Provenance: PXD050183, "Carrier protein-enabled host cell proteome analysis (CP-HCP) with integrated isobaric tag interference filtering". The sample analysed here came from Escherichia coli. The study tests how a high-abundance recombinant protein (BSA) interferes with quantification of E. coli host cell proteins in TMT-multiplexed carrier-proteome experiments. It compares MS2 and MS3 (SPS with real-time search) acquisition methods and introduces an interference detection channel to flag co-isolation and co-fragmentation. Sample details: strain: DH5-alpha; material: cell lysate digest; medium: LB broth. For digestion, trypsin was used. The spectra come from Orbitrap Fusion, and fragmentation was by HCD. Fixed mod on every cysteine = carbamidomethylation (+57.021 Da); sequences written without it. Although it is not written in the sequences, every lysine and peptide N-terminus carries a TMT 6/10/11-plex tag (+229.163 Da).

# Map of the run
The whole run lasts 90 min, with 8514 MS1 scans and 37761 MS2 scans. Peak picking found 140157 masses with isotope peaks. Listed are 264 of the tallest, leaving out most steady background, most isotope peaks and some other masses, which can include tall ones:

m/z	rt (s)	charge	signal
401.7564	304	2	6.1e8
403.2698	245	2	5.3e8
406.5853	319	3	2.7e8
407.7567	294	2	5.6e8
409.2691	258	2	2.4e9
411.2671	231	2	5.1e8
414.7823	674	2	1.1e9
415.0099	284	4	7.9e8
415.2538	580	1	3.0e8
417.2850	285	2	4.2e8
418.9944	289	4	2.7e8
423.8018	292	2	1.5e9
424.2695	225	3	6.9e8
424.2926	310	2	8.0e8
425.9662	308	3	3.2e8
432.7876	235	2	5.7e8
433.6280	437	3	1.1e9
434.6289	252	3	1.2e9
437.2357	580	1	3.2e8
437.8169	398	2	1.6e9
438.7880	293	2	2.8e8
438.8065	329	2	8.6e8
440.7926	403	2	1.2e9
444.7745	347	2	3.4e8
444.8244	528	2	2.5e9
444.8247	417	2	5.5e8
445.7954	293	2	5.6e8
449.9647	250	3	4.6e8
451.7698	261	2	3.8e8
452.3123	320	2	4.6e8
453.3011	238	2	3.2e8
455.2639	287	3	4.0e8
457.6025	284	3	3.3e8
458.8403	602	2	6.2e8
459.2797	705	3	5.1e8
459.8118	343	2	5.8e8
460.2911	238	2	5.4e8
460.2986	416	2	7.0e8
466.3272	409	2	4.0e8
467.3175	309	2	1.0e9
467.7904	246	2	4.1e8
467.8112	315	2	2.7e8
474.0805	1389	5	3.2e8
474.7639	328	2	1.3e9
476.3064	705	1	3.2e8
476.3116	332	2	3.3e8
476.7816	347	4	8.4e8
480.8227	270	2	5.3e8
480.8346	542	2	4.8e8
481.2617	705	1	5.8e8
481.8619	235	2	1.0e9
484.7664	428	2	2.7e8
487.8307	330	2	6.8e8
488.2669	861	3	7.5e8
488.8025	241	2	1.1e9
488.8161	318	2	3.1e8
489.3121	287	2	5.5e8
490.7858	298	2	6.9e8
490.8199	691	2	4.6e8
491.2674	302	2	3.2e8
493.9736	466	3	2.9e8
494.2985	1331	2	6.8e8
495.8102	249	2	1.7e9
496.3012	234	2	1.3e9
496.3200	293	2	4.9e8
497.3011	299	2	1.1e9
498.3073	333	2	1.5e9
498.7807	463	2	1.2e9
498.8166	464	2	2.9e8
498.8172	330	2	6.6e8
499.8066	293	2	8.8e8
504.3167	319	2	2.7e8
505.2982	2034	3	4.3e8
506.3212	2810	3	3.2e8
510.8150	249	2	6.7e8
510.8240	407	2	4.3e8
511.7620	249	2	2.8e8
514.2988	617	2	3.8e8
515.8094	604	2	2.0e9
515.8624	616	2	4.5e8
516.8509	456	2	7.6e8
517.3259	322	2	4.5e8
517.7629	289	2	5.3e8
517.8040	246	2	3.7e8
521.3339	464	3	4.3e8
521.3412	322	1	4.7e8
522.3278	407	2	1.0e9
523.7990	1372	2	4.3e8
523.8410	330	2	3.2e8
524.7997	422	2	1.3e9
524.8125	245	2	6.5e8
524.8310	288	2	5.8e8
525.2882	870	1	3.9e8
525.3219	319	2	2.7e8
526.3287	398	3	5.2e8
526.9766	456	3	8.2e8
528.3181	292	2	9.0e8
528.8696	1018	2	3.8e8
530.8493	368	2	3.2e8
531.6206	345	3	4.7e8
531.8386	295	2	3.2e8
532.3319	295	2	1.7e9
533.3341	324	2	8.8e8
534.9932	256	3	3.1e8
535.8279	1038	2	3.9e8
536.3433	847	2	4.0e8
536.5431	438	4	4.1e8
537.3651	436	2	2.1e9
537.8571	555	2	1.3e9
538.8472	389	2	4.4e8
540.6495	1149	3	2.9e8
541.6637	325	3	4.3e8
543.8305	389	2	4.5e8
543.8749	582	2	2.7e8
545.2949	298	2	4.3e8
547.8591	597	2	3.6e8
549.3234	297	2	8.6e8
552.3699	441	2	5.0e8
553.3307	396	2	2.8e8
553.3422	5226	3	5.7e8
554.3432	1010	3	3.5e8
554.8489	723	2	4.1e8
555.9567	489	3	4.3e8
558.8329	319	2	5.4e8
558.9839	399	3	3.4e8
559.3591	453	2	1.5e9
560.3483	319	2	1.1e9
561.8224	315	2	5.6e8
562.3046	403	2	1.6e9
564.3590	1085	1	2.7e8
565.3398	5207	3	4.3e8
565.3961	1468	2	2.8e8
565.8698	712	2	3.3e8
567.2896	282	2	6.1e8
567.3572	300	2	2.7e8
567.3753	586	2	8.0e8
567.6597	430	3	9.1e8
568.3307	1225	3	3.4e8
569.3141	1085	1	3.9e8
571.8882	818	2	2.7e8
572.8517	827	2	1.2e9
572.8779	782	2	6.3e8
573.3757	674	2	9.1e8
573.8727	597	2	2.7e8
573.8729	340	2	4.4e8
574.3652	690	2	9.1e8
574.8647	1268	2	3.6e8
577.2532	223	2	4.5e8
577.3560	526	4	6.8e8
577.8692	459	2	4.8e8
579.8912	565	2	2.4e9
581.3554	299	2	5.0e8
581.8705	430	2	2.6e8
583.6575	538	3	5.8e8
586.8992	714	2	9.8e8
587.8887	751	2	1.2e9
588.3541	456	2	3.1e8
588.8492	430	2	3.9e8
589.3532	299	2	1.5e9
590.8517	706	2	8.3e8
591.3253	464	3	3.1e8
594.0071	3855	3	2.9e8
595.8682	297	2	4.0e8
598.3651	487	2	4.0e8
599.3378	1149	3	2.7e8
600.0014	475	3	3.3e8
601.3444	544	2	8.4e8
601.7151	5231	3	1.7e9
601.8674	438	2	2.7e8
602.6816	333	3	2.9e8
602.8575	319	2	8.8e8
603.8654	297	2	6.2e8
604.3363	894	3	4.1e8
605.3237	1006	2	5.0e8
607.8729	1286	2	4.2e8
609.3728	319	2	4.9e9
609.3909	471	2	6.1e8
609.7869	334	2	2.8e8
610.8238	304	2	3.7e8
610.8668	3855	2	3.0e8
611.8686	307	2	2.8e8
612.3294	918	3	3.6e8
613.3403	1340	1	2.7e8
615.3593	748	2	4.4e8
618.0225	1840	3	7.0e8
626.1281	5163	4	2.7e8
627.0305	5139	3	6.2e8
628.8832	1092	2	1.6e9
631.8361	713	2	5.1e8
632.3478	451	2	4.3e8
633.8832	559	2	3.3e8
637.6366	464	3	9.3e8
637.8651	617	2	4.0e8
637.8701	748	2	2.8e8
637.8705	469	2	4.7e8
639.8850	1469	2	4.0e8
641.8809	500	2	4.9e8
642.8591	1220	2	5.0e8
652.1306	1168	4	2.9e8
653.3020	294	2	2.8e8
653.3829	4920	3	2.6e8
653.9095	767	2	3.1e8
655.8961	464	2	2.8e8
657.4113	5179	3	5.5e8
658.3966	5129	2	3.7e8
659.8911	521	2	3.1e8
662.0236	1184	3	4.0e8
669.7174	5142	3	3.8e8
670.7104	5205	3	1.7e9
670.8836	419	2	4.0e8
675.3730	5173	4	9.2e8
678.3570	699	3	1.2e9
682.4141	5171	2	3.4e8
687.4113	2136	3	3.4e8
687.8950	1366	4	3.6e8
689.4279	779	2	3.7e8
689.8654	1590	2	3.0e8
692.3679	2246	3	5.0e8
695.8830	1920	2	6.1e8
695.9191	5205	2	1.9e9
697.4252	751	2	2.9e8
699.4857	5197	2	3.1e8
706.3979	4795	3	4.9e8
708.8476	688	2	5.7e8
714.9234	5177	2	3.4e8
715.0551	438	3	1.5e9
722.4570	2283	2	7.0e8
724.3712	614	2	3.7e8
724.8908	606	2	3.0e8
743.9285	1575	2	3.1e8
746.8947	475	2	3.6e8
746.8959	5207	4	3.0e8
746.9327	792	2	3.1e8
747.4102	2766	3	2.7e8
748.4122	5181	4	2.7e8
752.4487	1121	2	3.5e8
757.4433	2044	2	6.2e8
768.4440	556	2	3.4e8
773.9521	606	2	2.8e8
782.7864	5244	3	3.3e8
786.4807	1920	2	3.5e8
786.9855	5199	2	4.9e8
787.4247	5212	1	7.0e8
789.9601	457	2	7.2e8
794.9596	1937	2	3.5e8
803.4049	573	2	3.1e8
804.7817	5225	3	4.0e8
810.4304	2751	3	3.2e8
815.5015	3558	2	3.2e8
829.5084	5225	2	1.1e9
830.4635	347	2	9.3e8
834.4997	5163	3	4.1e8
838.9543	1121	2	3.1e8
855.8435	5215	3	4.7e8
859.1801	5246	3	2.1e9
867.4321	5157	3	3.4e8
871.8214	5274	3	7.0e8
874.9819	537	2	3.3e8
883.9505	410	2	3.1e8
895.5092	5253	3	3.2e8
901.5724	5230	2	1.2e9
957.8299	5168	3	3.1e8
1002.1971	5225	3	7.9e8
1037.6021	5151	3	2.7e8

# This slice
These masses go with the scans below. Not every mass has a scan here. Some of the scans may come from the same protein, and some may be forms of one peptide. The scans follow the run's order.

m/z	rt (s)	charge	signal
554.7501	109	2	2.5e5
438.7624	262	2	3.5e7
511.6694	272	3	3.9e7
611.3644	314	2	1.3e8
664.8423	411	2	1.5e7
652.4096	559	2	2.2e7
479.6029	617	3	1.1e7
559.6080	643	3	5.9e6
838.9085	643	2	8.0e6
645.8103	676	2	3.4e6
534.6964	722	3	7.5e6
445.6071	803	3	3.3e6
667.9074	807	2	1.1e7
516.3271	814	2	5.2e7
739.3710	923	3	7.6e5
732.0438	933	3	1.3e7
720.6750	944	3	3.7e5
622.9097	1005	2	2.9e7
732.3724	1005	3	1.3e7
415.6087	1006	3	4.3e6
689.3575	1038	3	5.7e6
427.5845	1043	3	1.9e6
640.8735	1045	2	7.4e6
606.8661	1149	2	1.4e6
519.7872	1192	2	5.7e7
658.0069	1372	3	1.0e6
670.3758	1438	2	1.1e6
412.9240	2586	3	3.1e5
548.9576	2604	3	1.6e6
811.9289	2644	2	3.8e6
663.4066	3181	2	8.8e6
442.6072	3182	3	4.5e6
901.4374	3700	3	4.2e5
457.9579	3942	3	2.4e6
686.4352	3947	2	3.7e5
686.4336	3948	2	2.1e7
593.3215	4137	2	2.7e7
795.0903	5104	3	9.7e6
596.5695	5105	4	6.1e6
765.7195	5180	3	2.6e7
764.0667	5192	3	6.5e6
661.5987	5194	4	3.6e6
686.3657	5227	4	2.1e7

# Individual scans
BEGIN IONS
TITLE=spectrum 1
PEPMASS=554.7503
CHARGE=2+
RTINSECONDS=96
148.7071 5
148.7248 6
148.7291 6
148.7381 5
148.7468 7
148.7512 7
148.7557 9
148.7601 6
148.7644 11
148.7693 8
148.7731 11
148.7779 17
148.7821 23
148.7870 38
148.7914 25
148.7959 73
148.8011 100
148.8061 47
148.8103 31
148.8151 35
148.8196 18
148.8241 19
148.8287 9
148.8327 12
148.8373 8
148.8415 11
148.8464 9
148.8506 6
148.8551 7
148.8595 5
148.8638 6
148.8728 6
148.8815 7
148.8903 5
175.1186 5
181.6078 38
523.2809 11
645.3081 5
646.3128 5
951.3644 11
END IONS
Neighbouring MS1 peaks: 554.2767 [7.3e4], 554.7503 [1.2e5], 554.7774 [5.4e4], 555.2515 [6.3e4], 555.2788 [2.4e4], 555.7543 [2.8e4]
First choice: DGQDCER
ID confidence: very weak, 35%
Could also be: n/a
Explained peaks:
y1: 175.12
b4: 645.31

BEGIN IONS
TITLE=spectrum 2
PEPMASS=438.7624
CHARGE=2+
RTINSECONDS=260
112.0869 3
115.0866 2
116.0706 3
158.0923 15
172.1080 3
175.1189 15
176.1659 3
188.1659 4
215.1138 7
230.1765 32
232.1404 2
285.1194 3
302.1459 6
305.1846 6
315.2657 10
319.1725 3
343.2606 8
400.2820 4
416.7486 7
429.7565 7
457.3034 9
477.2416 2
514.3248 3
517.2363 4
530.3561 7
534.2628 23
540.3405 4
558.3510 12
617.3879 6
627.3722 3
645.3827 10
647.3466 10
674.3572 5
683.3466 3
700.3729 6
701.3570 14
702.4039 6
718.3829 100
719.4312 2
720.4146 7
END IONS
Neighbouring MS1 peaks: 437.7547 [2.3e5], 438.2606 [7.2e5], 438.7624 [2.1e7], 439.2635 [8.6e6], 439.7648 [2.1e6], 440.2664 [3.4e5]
First choice: IGGTSGR
ID confidence: very strong, 99%
Could also be: n/a
Explained peaks:
y1: 175.12
y2: 232.14
y3: 319.17
y5: 477.24
y6: 534.26
b1: 343.26
b2: 400.28
b3: 457.30
b4: 558.35
b5: 645.38
b6: 702.40
y1-NH3: 158.09
y2-NH3: 215.11
y3-NH3: 302.15
y6-NH3: 517.24
b4-H2O: 540.34
b5-H2O: 627.37
a1: 315.27
a4: 530.36
a5: 617.39
prec-H2O^2: 429.76
imm. R-NH3: 112.09

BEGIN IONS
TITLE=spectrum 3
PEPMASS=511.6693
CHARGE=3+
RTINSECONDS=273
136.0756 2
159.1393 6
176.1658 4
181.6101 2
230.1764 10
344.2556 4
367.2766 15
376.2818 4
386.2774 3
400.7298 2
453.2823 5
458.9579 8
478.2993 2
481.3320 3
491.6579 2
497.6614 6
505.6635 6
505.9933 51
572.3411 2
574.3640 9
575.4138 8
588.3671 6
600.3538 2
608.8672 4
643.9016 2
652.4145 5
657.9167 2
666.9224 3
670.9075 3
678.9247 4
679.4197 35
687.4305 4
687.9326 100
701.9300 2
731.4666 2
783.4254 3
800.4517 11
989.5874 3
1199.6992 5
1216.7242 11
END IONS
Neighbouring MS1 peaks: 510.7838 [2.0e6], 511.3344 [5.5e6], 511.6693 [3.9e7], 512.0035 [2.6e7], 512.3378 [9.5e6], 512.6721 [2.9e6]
First choice: RGEIDKK
ID confidence: strong, 95%
Could also be: n/a
Explained peaks:
y1: 376.28
y2^2: 367.28
y4^2: 481.33
y6^2: 574.36
b1: 386.28
b3: 572.34
b5: 800.45
b5^2: 400.73
b5-NH3: 783.43
prec-H2O^3: 505.66
prec-NH3^3: 505.99

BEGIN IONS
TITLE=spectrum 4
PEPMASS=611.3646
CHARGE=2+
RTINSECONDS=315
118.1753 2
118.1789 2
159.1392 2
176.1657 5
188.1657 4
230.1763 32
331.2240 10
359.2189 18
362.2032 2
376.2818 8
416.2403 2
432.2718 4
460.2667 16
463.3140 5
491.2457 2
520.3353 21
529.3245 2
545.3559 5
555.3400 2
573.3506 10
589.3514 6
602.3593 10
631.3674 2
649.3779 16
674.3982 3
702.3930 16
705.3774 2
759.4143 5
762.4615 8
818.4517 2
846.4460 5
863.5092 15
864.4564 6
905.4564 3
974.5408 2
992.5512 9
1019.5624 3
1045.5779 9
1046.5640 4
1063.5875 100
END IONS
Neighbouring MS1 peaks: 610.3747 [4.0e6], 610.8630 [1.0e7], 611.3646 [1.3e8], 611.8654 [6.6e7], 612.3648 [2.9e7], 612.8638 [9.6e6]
First choice: ETIEGSK
ID confidence: very strong, 99%
Could also be: n/a
Explained peaks:
y1: 376.28
y2: 463.31
y3: 520.34
y4: 649.38
y5: 762.46
y6: 863.51
b1: 359.22
b2: 460.27
b3: 573.35
b4: 702.39
b5: 759.41
b6: 846.45
y4-H2O: 631.37
b3-H2O: 555.34
a1: 331.22
a2: 432.27
a3: 545.36
a4: 674.40
a6: 818.45
prec-H2O^2: 602.36

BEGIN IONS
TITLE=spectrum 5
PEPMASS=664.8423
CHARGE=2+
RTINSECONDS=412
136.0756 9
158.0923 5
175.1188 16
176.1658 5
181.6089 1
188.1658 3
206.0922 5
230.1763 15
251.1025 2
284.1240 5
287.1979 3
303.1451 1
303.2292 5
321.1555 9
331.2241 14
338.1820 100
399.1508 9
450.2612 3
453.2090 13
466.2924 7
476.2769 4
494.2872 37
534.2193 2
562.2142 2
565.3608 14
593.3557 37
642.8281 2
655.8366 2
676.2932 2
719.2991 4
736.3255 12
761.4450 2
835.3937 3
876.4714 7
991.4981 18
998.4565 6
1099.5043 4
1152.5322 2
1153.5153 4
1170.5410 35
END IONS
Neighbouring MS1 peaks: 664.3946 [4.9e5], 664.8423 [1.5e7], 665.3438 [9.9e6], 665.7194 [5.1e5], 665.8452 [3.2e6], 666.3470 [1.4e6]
First choice: TYVPADDYR
ID confidence: very strong, 99%
Could also be: n/a
Explained peaks:
y1: 175.12
y2: 338.18
y3: 453.21
y6: 736.33
y7: 835.39
y8: 998.46
b1: 331.22
b2: 494.29
b3: 593.36
b5: 761.45
b6: 876.47
b7: 991.50
y1-NH3: 158.09
y2-NH3: 321.16
y6-NH3: 719.30
b2-H2O: 476.28
a2: 466.29
a3: 565.36
prec-H2O^2: 655.84
internal-PAD: 284.12
internal-PADD: 399.15
internal-PADDY: 562.21
imm. Y: 136.08

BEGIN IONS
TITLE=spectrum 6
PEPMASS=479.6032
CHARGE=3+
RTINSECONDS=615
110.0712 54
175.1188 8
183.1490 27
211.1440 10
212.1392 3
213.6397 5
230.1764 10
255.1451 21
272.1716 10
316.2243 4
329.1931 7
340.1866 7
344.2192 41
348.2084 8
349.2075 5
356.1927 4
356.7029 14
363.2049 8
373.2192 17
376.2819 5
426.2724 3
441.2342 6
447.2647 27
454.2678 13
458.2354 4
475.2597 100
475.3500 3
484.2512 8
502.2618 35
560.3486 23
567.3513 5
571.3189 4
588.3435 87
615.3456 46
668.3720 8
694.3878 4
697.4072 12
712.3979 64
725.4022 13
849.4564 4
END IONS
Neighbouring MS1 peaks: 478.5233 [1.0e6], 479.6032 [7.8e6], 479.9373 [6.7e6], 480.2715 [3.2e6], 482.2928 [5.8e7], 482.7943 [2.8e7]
First choice: NMLHPLETPR
ID confidence: very strong, 99%
Could also be: n/a
Explained peaks:
y1: 175.12
y2: 272.17
y3: 373.22
y4: 502.26
y5: 615.35
y6: 712.40
y6^2: 356.70
y7: 849.46
b3: 588.34
b4: 725.40
b4^2: 363.20
y2-NH3: 255.15
y3-NH3: 356.19
y4-H2O: 484.25
y6-H2O: 694.39
internal-PL-CO: 183.15
internal-PL: 211.14
internal-PLE: 340.19
internal-PLET: 441.23
imm. H: 110.07

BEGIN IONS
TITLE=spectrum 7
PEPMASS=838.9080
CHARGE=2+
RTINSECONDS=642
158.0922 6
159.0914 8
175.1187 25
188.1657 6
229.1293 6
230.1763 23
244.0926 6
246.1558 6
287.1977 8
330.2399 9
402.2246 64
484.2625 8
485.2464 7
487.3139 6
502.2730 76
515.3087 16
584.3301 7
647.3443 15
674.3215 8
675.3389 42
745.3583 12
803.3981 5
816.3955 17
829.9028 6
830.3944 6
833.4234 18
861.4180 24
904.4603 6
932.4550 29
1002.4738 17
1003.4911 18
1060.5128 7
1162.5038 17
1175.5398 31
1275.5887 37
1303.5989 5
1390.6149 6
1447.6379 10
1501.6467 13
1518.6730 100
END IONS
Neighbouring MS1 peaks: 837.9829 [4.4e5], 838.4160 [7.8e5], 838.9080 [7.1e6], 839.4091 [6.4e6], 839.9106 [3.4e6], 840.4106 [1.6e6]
First choice: GDLCWAAGDQQAR
ID confidence: very strong, 99%
Could also be: n/a
Explained peaks:
y1: 175.12
y2: 246.16
y4: 502.27
y6: 674.32
y7: 745.36
y8: 816.40
y9: 1002.47
y10: 1162.50
y11: 1275.59
y12: 1390.61
b3: 515.31
b4: 675.34
b5: 861.42
b6: 932.46
b7: 1003.49
b8: 1060.51
b9: 1175.54
b10: 1303.60
y1-NH3: 158.09
y2-NH3: 229.13
y4-H2O: 484.26
y4-NH3: 485.25
a3: 487.31
a5: 833.42
a6: 904.46
prec-H2O^2: 829.90
prec-NH3^2: 830.39
internal-DQ: 244.09
imm. W: 159.09

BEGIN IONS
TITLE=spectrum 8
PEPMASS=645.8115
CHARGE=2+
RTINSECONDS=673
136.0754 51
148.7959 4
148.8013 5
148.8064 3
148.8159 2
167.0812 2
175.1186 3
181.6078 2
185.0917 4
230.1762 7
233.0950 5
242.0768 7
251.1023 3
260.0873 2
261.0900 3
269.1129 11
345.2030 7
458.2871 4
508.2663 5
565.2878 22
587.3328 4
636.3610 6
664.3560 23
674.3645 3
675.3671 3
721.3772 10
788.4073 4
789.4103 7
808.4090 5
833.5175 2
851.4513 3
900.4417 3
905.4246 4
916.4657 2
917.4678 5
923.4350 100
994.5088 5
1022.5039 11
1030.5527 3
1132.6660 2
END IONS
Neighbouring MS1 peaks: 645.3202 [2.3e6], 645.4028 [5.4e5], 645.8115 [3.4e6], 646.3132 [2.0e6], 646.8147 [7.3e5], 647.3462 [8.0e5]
First choice: DYGVGSDVYS
ID confidence: very strong, 99%
Could also be: n/a
Explained peaks:
y2: 269.11
b1: 345.20
b2: 508.27
b3: 565.29
b4: 664.36
b5: 721.38
b6: 808.41
b7: 923.44
b8: 1022.50
y2-H2O: 251.10
b7-H2O: 905.42
a4: 636.36
a8: 994.51
internal-GSD-H2O: 242.08
internal-GSD: 260.09
imm. Y: 136.08

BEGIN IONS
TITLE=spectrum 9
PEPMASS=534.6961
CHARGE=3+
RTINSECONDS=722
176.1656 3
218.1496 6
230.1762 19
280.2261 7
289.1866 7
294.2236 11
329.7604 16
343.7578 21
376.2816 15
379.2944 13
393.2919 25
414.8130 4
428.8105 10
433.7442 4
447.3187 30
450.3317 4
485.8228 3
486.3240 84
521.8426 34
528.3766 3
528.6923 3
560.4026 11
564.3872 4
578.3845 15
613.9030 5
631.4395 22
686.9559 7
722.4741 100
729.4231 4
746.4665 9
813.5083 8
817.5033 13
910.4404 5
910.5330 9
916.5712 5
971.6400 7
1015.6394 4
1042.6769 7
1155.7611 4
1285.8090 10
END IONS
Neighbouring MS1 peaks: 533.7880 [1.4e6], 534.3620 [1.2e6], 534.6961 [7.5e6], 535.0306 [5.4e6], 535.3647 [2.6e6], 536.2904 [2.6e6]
First choice: KVVADAIAK
ID confidence: very strong, 99%
Could also be: n/a
Explained peaks:
y1: 376.28
y2: 447.32
y3: 560.40
y4: 631.44
y5: 746.47
y6: 817.50
y7: 916.57
y8: 1015.64
b1^2: 294.22
b2^2: 343.76
b3^2: 393.29
b4^2: 428.81
b5: 971.64
b5^2: 486.32
b6: 1042.68
b6^2: 521.84
b7: 1155.76
b7^2: 578.38
b8^2: 613.90
prec-H2O^3: 528.69

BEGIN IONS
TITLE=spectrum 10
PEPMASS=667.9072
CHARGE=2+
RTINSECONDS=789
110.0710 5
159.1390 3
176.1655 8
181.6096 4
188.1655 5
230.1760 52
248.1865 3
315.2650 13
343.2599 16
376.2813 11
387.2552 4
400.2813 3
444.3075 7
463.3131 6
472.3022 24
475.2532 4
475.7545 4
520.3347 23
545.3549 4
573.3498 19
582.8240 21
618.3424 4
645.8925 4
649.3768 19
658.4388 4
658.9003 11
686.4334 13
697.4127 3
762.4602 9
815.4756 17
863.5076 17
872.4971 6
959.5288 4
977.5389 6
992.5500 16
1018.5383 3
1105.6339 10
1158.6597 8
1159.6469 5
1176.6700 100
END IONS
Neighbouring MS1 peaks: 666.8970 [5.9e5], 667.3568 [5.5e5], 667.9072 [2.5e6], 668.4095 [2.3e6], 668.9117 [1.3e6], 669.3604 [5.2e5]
Compared with scan 4, this peptide measures about 113.09 Da heavier. Recurring here: scan 4's y1, y2, y3, y4, y5 and y6. Shifted by that mass: scan 4's b1 to 472.30 (b2 here), b2 to 573.35 (b3 here), b3 to 686.43 (b4 here), b4 to 815.48 (b5 here), b5 to 872.50 (b6 here).
First choice: LETIEGSK
ID confidence: very strong, 99%
Could also be: n/a
Explained peaks:
y1: 376.28
y2: 463.31
y3: 520.33
y4: 649.38
y5: 762.46
y6: 863.51
y7: 992.55
b1: 343.26
b2: 472.30
b3: 573.35
b4: 686.43
b5: 815.48
b6: 872.50
b7: 959.53
a1: 315.27
a2: 444.31
a3: 545.35
a4: 658.44
prec-H2O^2: 658.90

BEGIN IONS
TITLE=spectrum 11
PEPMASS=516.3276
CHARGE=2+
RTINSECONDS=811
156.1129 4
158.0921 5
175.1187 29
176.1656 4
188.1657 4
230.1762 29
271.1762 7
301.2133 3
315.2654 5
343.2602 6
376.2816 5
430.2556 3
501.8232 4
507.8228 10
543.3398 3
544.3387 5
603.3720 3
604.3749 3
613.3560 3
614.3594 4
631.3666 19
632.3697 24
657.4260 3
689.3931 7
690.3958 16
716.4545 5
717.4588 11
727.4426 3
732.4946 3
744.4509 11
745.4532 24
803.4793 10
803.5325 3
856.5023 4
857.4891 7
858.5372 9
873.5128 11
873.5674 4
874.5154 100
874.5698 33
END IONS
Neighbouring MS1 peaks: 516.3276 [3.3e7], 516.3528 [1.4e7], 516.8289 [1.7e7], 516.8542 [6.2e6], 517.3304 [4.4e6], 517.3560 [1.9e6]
First choice: LGSGSILR
ID confidence: very strong, 99%
Could also be: n/a
Explained peaks:
y1: 175.12
y6: 632.37
y7: 689.39
b1: 343.26
b4: 544.34
b5: 631.37
b6: 744.45
y1-NH3: 158.09
y2-NH3: 271.18
y6-H2O: 614.36
b5-H2O: 613.36
a1: 315.27
a5: 603.37
a6: 716.45
prec-NH3^2: 507.82

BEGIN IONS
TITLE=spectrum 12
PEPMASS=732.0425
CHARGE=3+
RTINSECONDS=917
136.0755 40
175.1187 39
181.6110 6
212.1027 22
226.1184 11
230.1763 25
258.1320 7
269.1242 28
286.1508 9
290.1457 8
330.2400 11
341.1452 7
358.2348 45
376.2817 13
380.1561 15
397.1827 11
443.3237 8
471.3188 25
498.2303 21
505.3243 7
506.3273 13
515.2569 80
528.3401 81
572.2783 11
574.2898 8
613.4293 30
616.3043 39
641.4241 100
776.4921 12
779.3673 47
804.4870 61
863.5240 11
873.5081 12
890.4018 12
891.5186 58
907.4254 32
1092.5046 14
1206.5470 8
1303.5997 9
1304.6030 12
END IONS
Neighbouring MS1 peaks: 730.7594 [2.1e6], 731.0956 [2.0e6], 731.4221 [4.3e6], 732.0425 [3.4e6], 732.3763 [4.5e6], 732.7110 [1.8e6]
First choice: QIGIYSPNGQQYTPQDR
ID confidence: very strong, 99%
Could also be: n/a
Explained peaks:
y1: 175.12
y2: 290.15
y4: 515.26
y4^2: 258.13
y5: 616.30
y6: 779.37
y7: 907.43
y9: 1092.50
y10: 1206.55
y11: 1303.60
b4: 641.42
b5: 804.49
b6: 891.52
y4-NH3: 498.23
y7-NH3: 890.40
b6-H2O: 873.51
a6: 863.52
internal-PN: 212.10
internal-PQ: 226.12
internal-PNG: 269.12
internal-PQD: 341.15
internal-PNGQ: 397.18
imm. Y: 136.08
y11 13C: 1304.60

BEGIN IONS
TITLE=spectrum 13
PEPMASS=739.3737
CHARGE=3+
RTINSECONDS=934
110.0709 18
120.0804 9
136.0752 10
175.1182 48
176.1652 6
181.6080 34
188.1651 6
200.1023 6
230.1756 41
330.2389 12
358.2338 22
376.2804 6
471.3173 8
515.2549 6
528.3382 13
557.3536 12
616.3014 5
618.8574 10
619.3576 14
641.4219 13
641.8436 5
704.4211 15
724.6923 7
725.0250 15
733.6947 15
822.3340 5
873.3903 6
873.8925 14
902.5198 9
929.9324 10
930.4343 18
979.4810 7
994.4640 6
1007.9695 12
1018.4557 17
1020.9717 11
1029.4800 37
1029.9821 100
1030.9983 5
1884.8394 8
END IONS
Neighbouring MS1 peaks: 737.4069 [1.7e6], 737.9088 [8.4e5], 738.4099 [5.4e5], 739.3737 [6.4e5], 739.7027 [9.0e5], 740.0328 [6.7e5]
First choice: unidentified

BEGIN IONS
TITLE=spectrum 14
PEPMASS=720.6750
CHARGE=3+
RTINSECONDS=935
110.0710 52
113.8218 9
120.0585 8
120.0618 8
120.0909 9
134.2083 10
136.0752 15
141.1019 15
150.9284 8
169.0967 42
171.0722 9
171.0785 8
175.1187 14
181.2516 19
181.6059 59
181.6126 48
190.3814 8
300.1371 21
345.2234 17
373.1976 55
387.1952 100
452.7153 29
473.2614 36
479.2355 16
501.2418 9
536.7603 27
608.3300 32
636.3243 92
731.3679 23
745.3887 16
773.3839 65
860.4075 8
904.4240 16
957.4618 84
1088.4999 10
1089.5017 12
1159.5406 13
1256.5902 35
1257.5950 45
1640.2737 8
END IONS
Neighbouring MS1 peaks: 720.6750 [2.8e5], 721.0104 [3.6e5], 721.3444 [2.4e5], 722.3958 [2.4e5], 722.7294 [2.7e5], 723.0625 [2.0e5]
First choice: ENYHMPAMPEGAEEGIR
ID confidence: very strong, 99%
Could also be: n/a
Explained peaks:
y1: 175.12
y3: 345.22
y7: 731.37
y8: 860.41
y9: 957.46
y9^2: 479.24
y10: 1088.50
y11: 1159.54
y12: 1256.59
b2: 473.26
b3: 636.32
b4: 773.38
b4^2: 387.20
b5: 904.42
b5^2: 452.72
b6^2: 501.24
b7^2: 536.76
a3: 608.33
internal-PA-CO: 141.10
internal-PA: 169.10
internal-MPA: 300.14
imm. H: 110.07
imm. Y: 136.08
y10 13C: 1089.50
y12 13C: 1257.60

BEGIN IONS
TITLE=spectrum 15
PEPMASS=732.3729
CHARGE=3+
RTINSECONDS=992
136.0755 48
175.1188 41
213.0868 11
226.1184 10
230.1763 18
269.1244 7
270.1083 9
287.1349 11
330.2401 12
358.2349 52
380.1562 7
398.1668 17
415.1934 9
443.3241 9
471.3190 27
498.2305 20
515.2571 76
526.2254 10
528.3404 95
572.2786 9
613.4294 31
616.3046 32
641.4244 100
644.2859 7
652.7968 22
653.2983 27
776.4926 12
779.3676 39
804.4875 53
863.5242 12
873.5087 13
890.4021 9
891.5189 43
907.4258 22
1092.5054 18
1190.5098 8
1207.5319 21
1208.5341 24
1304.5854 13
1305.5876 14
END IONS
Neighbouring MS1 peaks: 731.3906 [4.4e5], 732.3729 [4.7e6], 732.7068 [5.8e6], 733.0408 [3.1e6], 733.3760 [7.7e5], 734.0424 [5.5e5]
Compared with scan 12, the neutral mass is about 0.99 Da heavier. The peaks in common include scan 12's b5, b6, y1, y4, y5, y6, y7 and y9. Shifted by that mass: scan 12's y10 to 1207.53, y11 to 1304.59.
First choice: QIGIYSPN(+0.98)GQQYTPQDR
ID confidence: very strong, 98%
Could also be: n/a
Explained peaks:
y1: 175.12
y4: 515.26
y5: 616.30
y6: 779.37
y7: 907.43
y9: 1092.51
y10: 1207.53
y11: 1304.59
y11^2: 652.80
b4: 641.42
b5: 804.49
b6: 891.52
y4-NH3: 498.23
y7-NH3: 890.40
y10-NH3: 1190.51
y11-NH3^2: 644.29
b6-H2O: 873.51
a6: 863.52
internal-PN(+0.98): 213.09
internal-PQ: 226.12
internal-PN(+0.98)G: 270.11
internal-PN(+0.98)GQ: 398.17
internal-PN(+0.98)GQQ: 526.23
imm. Y: 136.08
y11^2 13C: 653.30
y10 13C: 1208.53
y11 13C: 1305.59

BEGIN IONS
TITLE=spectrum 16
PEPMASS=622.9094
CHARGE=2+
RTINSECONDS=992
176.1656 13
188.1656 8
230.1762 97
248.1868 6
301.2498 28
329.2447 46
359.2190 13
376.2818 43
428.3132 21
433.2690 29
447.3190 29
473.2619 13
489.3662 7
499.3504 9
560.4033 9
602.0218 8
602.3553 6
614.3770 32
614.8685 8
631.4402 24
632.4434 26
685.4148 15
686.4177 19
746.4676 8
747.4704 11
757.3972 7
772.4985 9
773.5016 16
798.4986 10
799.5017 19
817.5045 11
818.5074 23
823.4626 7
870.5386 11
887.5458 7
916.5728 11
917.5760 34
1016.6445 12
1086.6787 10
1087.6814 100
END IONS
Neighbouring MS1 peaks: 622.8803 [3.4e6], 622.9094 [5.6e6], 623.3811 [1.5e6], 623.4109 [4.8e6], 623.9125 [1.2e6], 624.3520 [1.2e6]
Compared with scan 9, the neutral mass is about 357.26 Da lighter. Recurring here: scan 9's y1, y2, y3, y4, y5, y6 and y7. Shifted by that mass: that scan's b5 to 614.38 (b4 here), b6 to 685.41 (b5 here), b7 to 798.50 (b6 here).
First choice: VVADAIAK
ID confidence: very strong, 99%
Could also be: n/a
Explained peaks:
y1: 376.28
y2: 447.32
y3: 560.40
y4: 631.44
y5: 746.47
y6: 817.50
y7: 916.57
b1: 329.24
b2: 428.31
b3: 499.35
b4: 614.38
b5: 685.41
b6: 798.50
y6-H2O: 799.50
a1: 301.25

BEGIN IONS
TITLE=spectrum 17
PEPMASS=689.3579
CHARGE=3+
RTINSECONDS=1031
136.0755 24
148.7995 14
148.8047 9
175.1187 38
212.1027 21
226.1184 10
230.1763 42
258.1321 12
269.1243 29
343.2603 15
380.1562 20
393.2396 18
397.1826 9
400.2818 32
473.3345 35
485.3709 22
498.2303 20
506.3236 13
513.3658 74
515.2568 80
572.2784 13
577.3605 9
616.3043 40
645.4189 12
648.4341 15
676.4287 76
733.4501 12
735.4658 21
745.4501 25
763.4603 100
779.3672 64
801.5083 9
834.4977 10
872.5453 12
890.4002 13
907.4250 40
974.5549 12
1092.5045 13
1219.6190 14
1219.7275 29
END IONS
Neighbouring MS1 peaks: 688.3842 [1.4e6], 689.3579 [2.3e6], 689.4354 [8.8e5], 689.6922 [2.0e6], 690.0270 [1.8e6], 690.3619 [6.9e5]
Against scan 12, the neutral mass is about 128.05 Da lighter. The peaks in common include scan 12's y1, y4, y4^2, y5, y6, y7 and y9. Shifted by that mass: scan 12's b4 to 513.37 (b3 here), b5 to 676.43 (b4 here), b6 to 763.46 (b5 here).
First choice: IGIYSPNGQQYTPQDR
ID confidence: very strong, 99%
Could also be: n/a
Explained peaks:
y1: 175.12
y4: 515.26
y4^2: 258.13
y5: 616.30
y6: 779.37
y7: 907.43
y9: 1092.50
b3: 513.37
b4: 676.43
b5: 763.46
b7: 974.55
y4-NH3: 498.23
y7-NH3: 890.40
b5-H2O: 745.45
internal-PN: 212.10
internal-PQ: 226.12
internal-PNG: 269.12
internal-PNGQ: 397.18
imm. Y: 136.08

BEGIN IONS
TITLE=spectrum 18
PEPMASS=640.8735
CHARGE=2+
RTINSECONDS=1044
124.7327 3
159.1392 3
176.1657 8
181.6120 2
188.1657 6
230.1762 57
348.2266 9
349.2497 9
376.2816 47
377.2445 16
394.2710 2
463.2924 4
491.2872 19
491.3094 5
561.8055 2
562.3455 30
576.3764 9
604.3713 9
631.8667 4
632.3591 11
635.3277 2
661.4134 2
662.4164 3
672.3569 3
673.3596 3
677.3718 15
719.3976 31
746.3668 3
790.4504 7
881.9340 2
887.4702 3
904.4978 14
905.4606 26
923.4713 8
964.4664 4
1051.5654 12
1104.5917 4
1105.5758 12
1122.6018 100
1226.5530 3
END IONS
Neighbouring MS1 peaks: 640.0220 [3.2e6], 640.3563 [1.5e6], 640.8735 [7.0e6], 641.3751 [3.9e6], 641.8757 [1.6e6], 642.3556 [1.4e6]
First choice: FNIDADK
ID confidence: very strong, 99%
Could also be: n/a
Explained peaks:
y1: 376.28
y2: 491.31
y3: 562.35
y4: 677.37
y5: 790.45
y6: 904.50
b1: 377.24
b2: 491.29
b3: 604.37
b4: 719.40
b6: 905.46
y6-NH3: 887.47
a1: 349.25
a2: 463.29
a3: 576.38
prec-H2O^2: 631.87
prec-NH3^2: 632.36

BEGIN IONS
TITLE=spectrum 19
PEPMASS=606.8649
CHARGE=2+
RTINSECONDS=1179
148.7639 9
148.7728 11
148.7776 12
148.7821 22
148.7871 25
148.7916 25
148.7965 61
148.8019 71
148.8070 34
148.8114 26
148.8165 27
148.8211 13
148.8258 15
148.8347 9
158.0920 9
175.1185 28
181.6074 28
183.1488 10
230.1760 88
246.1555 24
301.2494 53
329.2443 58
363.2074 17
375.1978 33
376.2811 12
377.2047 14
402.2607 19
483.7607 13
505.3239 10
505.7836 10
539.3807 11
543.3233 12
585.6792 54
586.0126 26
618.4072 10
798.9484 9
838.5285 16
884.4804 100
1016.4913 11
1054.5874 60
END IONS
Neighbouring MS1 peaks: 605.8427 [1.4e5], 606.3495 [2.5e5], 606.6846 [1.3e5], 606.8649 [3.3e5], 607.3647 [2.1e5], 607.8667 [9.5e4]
First choice: VPIIADEAR
ID confidence: very strong, 99%
Could also be: n/a
Explained peaks:
y1: 175.12
y2: 246.16
y3: 375.20
y8: 884.48
b6: 838.53
y1-NH3: 158.09

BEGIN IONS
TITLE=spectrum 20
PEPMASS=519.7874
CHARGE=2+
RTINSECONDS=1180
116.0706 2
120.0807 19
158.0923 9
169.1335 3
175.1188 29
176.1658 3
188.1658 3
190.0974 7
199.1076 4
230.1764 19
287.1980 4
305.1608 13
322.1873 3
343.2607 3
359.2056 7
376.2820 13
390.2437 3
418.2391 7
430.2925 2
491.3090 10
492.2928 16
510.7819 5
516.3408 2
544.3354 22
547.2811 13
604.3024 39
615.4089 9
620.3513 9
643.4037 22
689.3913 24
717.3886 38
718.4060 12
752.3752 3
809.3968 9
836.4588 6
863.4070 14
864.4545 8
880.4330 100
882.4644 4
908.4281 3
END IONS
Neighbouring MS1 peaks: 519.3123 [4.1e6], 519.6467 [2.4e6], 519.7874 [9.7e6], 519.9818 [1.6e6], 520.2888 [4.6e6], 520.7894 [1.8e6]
First choice: GMEGLFR
ID confidence: very strong, 99%
Could also be: n/a
Explained peaks:
y1: 175.12
y2: 322.19
y4: 492.29
y6: 752.38
b1: 287.20
b2: 418.24
b3: 547.28
b4: 604.30
b5: 717.39
b6: 864.45
y1-NH3: 158.09
y2-NH3: 305.16
a2: 390.24
a5: 689.39
a6: 836.46
prec-H2O^2: 510.78
imm. F: 120.08

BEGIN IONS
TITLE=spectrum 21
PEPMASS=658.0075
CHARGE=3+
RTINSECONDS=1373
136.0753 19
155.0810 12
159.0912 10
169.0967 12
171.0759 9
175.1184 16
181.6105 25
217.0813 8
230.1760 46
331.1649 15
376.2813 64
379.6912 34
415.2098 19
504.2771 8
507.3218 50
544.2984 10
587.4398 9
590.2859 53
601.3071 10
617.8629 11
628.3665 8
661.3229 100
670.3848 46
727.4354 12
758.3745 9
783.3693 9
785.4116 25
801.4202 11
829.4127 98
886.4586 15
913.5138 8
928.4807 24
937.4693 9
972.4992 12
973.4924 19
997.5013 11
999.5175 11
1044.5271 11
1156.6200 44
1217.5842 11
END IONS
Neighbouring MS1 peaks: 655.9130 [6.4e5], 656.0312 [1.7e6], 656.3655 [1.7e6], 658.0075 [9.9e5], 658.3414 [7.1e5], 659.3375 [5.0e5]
First choice: MNDAPAVASTDYMK
ID confidence: very strong, 99%
Could also be: n/a
Explained peaks:
y1: 376.28
y2: 507.32
y3: 670.38
y4: 785.41
y5: 886.46
y6: 973.49
y7: 1044.53
b3: 590.29
b4: 661.32
b5: 758.37
b6: 829.41
b7: 928.48
b8: 999.52
a6: 801.42
internal-AP: 169.10
internal-TD: 217.08
imm. Y: 136.08

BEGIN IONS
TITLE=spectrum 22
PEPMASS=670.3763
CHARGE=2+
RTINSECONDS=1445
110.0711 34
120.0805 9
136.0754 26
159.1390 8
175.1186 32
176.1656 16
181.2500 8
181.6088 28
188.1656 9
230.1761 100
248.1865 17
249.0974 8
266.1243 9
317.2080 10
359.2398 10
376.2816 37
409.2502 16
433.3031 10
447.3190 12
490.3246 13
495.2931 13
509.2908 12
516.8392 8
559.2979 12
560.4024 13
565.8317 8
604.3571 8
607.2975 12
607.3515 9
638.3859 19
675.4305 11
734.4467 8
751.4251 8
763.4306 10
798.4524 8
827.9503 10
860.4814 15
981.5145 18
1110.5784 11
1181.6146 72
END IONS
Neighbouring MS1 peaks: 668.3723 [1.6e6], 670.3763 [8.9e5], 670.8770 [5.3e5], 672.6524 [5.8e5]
First choice: SVTSFTELAR
ID confidence: moderate, 75%
Could also be: n/a
Explained peaks:
y1: 175.12
y3: 359.24
b1: 317.21
b4: 604.36
b5: 751.43
b7: 981.51
imm. F: 120.08

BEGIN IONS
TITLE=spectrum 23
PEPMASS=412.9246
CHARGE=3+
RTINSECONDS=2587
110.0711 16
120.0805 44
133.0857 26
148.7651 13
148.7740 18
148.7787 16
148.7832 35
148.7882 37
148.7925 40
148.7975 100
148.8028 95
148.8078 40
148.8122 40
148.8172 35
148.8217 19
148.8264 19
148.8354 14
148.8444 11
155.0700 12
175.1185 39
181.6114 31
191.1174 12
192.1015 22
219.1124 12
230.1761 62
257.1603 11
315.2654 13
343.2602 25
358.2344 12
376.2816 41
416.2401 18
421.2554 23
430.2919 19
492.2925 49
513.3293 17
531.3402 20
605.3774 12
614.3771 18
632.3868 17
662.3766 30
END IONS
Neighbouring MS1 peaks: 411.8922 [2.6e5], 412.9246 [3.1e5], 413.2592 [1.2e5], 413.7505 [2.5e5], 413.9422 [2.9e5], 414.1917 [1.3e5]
First choice: ISTTIAFVR
ID confidence: very strong, 99%
Could also be: n/a
Explained peaks:
y1: 175.12
y3: 421.26
y4: 492.29
y5: 605.38
b1: 343.26
b2: 430.29
b3: 531.34
b4: 632.39
y2-NH3: 257.16
b3-H2O: 513.33
b4-H2O: 614.38
a1: 315.27
imm. F: 120.08

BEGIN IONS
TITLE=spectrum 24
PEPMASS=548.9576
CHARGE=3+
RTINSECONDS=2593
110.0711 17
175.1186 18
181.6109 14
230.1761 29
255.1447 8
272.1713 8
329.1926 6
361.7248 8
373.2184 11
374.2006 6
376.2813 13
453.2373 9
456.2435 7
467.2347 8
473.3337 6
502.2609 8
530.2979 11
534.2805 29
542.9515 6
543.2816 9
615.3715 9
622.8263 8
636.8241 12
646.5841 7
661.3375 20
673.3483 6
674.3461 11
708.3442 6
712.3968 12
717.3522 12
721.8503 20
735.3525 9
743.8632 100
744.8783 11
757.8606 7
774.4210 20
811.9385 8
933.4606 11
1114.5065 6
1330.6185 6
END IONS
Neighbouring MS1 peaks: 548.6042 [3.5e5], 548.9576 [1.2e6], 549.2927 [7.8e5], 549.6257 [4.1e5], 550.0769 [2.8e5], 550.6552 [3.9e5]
First choice: not identified

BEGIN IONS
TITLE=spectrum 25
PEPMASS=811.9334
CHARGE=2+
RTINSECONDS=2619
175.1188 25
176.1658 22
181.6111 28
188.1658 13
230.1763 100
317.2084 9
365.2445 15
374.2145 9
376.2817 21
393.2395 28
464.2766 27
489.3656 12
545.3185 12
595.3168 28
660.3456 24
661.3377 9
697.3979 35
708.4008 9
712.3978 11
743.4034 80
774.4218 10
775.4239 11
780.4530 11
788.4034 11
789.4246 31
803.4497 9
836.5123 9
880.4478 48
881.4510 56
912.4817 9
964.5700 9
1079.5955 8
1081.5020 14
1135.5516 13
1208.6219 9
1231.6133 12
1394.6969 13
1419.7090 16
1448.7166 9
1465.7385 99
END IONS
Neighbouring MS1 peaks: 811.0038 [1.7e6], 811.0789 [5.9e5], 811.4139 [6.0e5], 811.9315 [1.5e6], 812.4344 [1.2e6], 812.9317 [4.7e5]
Compared with scan 6, the neutral mass is about 186.06 Da heavier. Recurring here: scan 6's y1 and y6. Shifted by that mass: scan 6's b3 to 774.42 (b4 here).
First choice: WNMLHPLETPR
ID confidence: strong, 90%
Could also be: n/a
Explained peaks:
y1: 175.12
y6: 712.40
b3: 661.34
b4: 774.42
y10-H2O^2: 595.32

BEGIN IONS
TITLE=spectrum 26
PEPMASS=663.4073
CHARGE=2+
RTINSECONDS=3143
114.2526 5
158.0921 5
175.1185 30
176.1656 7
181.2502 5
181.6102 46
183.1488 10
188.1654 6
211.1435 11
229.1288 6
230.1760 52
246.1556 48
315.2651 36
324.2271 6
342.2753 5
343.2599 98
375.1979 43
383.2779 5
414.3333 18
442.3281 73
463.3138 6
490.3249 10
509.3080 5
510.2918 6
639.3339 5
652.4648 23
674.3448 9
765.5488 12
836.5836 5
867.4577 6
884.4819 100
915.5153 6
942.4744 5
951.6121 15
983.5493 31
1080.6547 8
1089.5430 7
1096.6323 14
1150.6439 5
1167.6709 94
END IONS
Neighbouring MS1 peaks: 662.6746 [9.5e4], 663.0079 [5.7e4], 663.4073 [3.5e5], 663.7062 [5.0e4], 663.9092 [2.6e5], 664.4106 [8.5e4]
Against scan 19, this peptide measures about 113.08 Da heavier. Recurring here: scan 19's y1, y2, y3 and y8. Shifted by that mass: scan 19's b6 to 951.61 (b7 here).
First choice: LVPIIADEAR
ID confidence: very strong, 99%
Could also be: n/a
Explained peaks:
y1: 175.12
y2: 246.16
y3: 375.20
y6: 674.34
y8: 884.48
y9: 983.55
b1: 343.26
b2: 442.33
b4: 652.46
b5: 765.55
b6: 836.58
b7: 951.61
b8: 1080.65
y1-NH3: 158.09
y2-NH3: 229.13
y8-NH3: 867.46
a1: 315.27
a2: 414.33
internal-PI-CO: 183.15
internal-PI: 211.14
internal-PII: 324.23
internal-PIIAD: 510.29
internal-PIIADE: 639.33

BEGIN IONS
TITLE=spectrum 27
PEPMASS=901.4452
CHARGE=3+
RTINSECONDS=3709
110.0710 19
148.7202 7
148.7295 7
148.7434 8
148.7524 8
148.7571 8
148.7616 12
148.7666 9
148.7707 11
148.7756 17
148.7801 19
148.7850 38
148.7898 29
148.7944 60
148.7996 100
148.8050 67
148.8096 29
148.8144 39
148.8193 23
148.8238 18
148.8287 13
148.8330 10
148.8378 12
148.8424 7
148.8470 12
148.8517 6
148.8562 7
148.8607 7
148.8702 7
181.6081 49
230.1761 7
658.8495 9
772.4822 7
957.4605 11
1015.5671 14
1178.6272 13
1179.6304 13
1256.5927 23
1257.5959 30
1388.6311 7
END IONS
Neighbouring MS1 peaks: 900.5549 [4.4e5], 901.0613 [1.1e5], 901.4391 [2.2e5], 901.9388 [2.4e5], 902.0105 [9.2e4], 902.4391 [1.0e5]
Relative to scan 14, the neutral mass is about 542.31 Da heavier. Shared peaks include that scan's y9 and y12. Moved by the same mass: scan 14's b2 to 1015.57 (b7 here), b3 to 1178.63 (b8 here).
First choice: ITTLNENYHMPAMPEGAEEGIR
ID confidence: weak, 60%
Could also be: n/a
Explained peaks:
y9: 957.46
y12: 1256.59
b5: 772.48
b7: 1015.57
b8: 1178.63
imm. H: 110.07
b8 13C: 1179.63
y12 13C: 1257.60

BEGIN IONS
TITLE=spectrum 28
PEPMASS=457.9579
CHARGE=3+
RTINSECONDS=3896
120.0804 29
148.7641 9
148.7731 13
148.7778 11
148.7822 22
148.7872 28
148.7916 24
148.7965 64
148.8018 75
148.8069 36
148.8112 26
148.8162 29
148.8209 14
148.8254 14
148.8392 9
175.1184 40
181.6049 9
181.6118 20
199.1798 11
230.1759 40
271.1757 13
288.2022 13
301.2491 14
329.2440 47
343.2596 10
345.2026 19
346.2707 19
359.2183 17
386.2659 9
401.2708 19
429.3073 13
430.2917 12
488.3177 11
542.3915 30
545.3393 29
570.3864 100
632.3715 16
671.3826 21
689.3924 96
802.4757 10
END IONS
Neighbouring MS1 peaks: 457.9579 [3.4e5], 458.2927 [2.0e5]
Compared with scan 11, the neutral mass is about 340.21 Da heavier. The peaks in common include scan 11's y1, y6 and y7.
First choice: VQLLGSGSILR
ID confidence: very strong, 99%
Could also be: n/a
Explained peaks:
y1: 175.12
y2: 288.20
y4: 488.32
y5: 545.34
y6: 632.37
y7: 689.39
y7^2: 345.20
y8: 802.48
y2-NH3: 271.18
y7-H2O: 671.38

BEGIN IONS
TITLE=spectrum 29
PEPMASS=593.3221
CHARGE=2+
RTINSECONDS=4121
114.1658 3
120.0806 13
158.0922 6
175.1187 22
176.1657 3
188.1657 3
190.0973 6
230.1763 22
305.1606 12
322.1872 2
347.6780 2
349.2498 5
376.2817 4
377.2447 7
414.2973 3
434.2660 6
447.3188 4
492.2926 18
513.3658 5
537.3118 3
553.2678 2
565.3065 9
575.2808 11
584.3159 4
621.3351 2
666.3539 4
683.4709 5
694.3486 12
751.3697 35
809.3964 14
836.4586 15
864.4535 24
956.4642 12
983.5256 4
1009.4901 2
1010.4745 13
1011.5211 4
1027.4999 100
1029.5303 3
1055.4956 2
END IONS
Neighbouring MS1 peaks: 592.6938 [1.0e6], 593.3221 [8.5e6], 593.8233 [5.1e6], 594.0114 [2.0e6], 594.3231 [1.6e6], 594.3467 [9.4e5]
Compared with scan 20, the neutral mass is about 147.07 Da heavier. The peaks in common include that scan's y1, y2 and y4. Moved by the same mass: scan 20's b1 to 434.27 (b2 here), b2 to 565.31 (b3 here), b3 to 694.35 (b4 here), b4 to 751.37 (b5 here), b5 to 864.45 (b6 here).
First choice: FGMEGLFR
ID confidence: very strong, 99%
Could also be: n/a
Explained peaks:
y1: 175.12
y2: 322.19
y4: 492.29
y5: 621.34
y7: 809.40
b1: 377.24
b2: 434.27
b3: 565.31
b4: 694.35
b5: 751.37
b6: 864.45
b7: 1011.52
y1-NH3: 158.09
y2-NH3: 305.16
a1: 349.25
a3: 537.31
a4: 666.35
a6: 836.46
a7: 983.53
prec-H2O^2: 584.32
imm. F: 120.08

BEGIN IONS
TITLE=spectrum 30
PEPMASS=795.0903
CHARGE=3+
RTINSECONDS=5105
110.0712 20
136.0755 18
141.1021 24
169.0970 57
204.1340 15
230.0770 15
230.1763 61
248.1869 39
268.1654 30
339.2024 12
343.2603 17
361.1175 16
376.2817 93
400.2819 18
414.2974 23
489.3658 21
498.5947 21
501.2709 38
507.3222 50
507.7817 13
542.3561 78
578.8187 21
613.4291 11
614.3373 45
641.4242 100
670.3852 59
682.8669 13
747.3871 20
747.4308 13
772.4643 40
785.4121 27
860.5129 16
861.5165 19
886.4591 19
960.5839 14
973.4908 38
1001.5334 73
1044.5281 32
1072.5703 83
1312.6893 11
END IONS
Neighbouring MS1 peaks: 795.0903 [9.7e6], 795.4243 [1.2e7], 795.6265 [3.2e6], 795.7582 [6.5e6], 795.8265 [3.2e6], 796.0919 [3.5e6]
Against scan 21, this peptide measures about 411.25 Da heavier. The peaks in common include that scan's y1, y2, y3, y4, y5, y6 and y7. Moved by the same mass: scan 21's b3 to 1001.53 (b7 here), b4 to 1072.57 (b8 here).
First choice: IAQVMNDAPAVASTDYMK
ID confidence: very strong, 99%
Could also be: n/a
Explained peaks:
y1: 376.28
y2: 507.32
y3: 670.39
y4: 785.41
y5: 886.46
y6: 973.49
y7: 1044.53
b1: 343.26
b2: 414.30
b3: 542.36
b4: 641.42
b5: 772.46
b7: 1001.53
b8: 1072.57
y11-H2O^2: 682.87
a4: 613.43
internal-AP-CO: 141.10
internal-AP: 169.10
internal-ND: 230.08
internal-PAV: 268.17
internal-APAV: 339.20
internal-MND: 361.12
imm. Y: 136.08

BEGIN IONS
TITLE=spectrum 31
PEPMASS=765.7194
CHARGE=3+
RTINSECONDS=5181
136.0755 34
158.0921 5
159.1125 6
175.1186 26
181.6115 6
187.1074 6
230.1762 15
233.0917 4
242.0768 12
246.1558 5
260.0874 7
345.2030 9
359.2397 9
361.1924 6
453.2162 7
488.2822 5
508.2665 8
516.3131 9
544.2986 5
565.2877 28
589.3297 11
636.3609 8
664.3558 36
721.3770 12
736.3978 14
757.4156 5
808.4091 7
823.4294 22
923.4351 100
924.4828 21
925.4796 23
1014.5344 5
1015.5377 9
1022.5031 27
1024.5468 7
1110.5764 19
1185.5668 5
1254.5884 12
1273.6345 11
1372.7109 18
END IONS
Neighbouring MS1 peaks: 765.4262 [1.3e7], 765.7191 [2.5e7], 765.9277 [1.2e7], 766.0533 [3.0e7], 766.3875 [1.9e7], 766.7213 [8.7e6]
Compared with scan 8, the neutral mass is about 1004.53 Da heavier. Recurring here: that scan's b1, b2, b3, b4, b5, b6, b7 and b8. Moved by the same mass: that scan's y2 to 1273.63 (y11 here).
First choice: DYGVGSDVYSVTSFTELAR
ID confidence: very strong, 99%
Could also be: n/a
Explained peaks:
y1: 175.12
y2: 246.16
y3: 359.24
y4: 488.28
y5: 589.33
y6: 736.40
y7: 823.43
y8: 924.48
y10: 1110.58
y11: 1273.63
y12: 1372.71
b1: 345.20
b2: 508.27
b3: 565.29
b4: 664.36
b5: 721.38
b6: 808.41
b7: 923.44
b8: 1022.50
b9: 1185.57
y1-NH3: 158.09
b10-H2O: 1254.59
a4: 636.36
internal-SV-CO: 159.11
internal-SV: 187.11
internal-GSD-H2O: 242.08
internal-GSD: 260.09
imm. Y: 136.08
y8 13C: 925.48

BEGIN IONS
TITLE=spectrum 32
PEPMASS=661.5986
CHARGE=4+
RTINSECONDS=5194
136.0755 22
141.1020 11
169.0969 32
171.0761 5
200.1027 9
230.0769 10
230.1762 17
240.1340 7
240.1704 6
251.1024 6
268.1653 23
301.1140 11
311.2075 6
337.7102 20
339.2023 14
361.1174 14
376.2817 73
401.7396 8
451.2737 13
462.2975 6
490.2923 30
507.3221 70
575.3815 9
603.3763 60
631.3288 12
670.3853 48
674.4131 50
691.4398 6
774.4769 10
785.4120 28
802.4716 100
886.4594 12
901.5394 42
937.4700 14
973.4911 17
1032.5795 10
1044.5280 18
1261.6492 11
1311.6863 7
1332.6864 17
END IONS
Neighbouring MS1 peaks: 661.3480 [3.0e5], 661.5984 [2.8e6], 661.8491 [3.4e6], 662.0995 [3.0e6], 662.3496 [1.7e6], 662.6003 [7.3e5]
Relative to scan 30, this peptide measures about 260.12 Da heavier. The peaks in common include scan 30's y1, y2, y3, y4, y5, y6 and y7. Moved by the same mass: scan 30's b1 to 603.38 (b3 here), b2 to 674.41 (b4 here), b3 to 802.47 (b5 here), b4 to 901.54 (b6 here), b5 to 1032.58 (b7 here).
First choice: PYIAQVMNDAPAVASTDYMK
ID confidence: very strong, 99%
Could also be: n/a
Explained peaks:
y1: 376.28
y2: 507.32
y3: 670.39
y4: 785.41
y5: 886.46
y6: 973.49
y7: 1044.53
y10: 1311.69
b2: 490.29
b3: 603.38
b4: 674.41
b5: 802.47
b6: 901.54
b7: 1032.58
b9: 1261.65
b10: 1332.69
a2: 462.30
a3: 575.38
a5: 774.48
internal-AP-CO: 141.10
internal-AP: 169.10
internal-AQ: 200.10
internal-ND: 230.08
internal-APA: 240.13
internal-PAV: 268.17
internal-NDA: 301.11
internal-APAV: 339.20
internal-MND: 361.12
imm. Y: 136.08

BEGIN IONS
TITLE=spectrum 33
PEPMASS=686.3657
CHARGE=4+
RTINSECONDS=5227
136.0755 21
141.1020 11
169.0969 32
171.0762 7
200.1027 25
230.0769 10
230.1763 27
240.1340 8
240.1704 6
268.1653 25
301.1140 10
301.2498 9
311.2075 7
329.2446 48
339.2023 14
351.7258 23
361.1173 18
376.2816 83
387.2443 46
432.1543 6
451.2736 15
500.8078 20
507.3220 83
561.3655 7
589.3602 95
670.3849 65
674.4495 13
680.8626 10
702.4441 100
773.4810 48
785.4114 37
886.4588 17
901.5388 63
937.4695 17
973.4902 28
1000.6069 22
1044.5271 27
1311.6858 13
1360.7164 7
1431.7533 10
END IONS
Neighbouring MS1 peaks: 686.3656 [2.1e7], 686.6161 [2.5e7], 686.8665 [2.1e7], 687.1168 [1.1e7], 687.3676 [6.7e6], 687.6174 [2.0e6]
Relative to scan 32, the neutral mass is about 99.07 Da heavier. Shared peaks include that scan's y1, y2, y3, y4, y5, y6, y7 and y10. Moved by the same mass: scan 32's b2 to 589.36 (b3 here), b3 to 702.44 (b4 here), b4 to 773.48 (b5 here), b5 to 901.54 (b6 here), b6 to 1000.61 (b7 here).
First choice: VPYIAQVMNDAPAVASTDYMK
ID confidence: very strong, 99%
Could also be: n/a
Explained peaks:
y1: 376.28
y2: 507.32
y3: 670.38
y4: 785.41
y5: 886.46
y6: 973.49
y7: 1044.53
y10: 1311.69
b1: 329.24
b3: 589.36
b4: 702.44
b5: 773.48
b6: 901.54
b7: 1000.61
b10: 1360.72
b11: 1431.75
a1: 301.25
a3: 561.37
a4: 674.45
internal-AP-CO: 141.10
internal-AP: 169.10
internal-AQ: 200.10
internal-ND: 230.08
internal-APA: 240.13
internal-PAV: 268.17
internal-NDA: 301.11
internal-APAV: 339.20
internal-MND: 361.12
internal-MNDA: 432.15
imm. Y: 136.08

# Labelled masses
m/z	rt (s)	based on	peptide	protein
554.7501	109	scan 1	DGQDCER (only a guess)	aceE, if the peptide is right
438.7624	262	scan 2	IGGTSGR	aceE
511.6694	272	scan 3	RGEIDKK	aceE
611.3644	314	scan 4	ETIEGSK	aceE
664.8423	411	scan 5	TYVPADDYR	aceE
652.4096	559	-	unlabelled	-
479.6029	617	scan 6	NMLHPLETPR	aceE
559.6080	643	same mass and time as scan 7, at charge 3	GDLCWAAGDQQAR	aceE
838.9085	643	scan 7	GDLCWAAGDQQAR	aceE
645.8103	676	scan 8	DYGVGSDVYS	aceE
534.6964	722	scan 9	KVVADAIAK	aceE
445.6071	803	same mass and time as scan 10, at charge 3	LETIEGSK	aceE
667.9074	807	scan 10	LETIEGSK	aceE
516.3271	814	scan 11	LGSGSILR	aceE
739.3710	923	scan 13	unlabelled	-
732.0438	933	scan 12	QIGIYSPNGQQYTPQDR	aceE
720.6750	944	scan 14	ENYHMPAMPEGAEEGIR	aceE
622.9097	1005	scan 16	VVADAIAK	aceE
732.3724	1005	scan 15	QIGIYSPN(+0.98)GQQYTPQDR	aceE
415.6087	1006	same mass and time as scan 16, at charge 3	VVADAIAK	aceE
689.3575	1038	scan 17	IGIYSPNGQQYTPQDR	aceE
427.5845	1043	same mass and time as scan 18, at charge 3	FNIDADK	aceE
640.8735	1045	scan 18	FNIDADK	aceE
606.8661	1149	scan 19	VPIIADEAR	aceE
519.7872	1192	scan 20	GMEGLFR	aceE
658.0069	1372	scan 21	MNDAPAVASTDYMK	aceE
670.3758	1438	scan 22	SVTSFTELAR (uncertain)	aceE, if the peptide is right
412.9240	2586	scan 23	ISTTIAFVR	aceE
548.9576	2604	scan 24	unlabelled	-
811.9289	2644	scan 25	WNMLHPLETPR	aceE
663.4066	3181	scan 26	LVPIIADEAR	aceE
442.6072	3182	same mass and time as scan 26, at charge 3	LVPIIADEAR	aceE
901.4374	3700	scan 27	ITTLNENYHMPAMPEGAEEGIR (uncertain)	aceE, if the peptide is right
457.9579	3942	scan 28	VQLLGSGSILR	aceE
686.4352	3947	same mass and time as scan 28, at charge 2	VQLLGSGSILR	aceE
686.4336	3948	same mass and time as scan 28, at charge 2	VQLLGSGSILR	aceE
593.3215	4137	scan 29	FGMEGLFR	aceE
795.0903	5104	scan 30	IAQVMNDAPAVASTDYMK	aceE
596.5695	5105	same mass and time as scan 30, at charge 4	IAQVMNDAPAVASTDYMK	aceE
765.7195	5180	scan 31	DYGVGSDVYSVTSFTELAR	aceE
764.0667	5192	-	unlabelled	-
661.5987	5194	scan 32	PYIAQVMNDAPAVASTDYMK	aceE
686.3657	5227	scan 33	VPYIAQVMNDAPAVASTDYMK	aceE

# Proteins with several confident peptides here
- Scans 2, 3, 4, 5, 6, 7, 8, 9, 10, 11, 12, 14, 15, 16, 17, 18, 19, 20, 21, 23, 25, 26, 28, 29, 30, 31, 32 and 33: 27 peptides of Pyruvate dehydrogenase E1 component (aceE, P0AFG9). These scans cover residues 493-501, 516-525, 527-551, 609-621, 625-631, 695-711, 717-724, 727-737, 749-767, 775-806, 814-822 and 860-881 of its 887 residues. Scans 1, 22 and 27 may belong here too.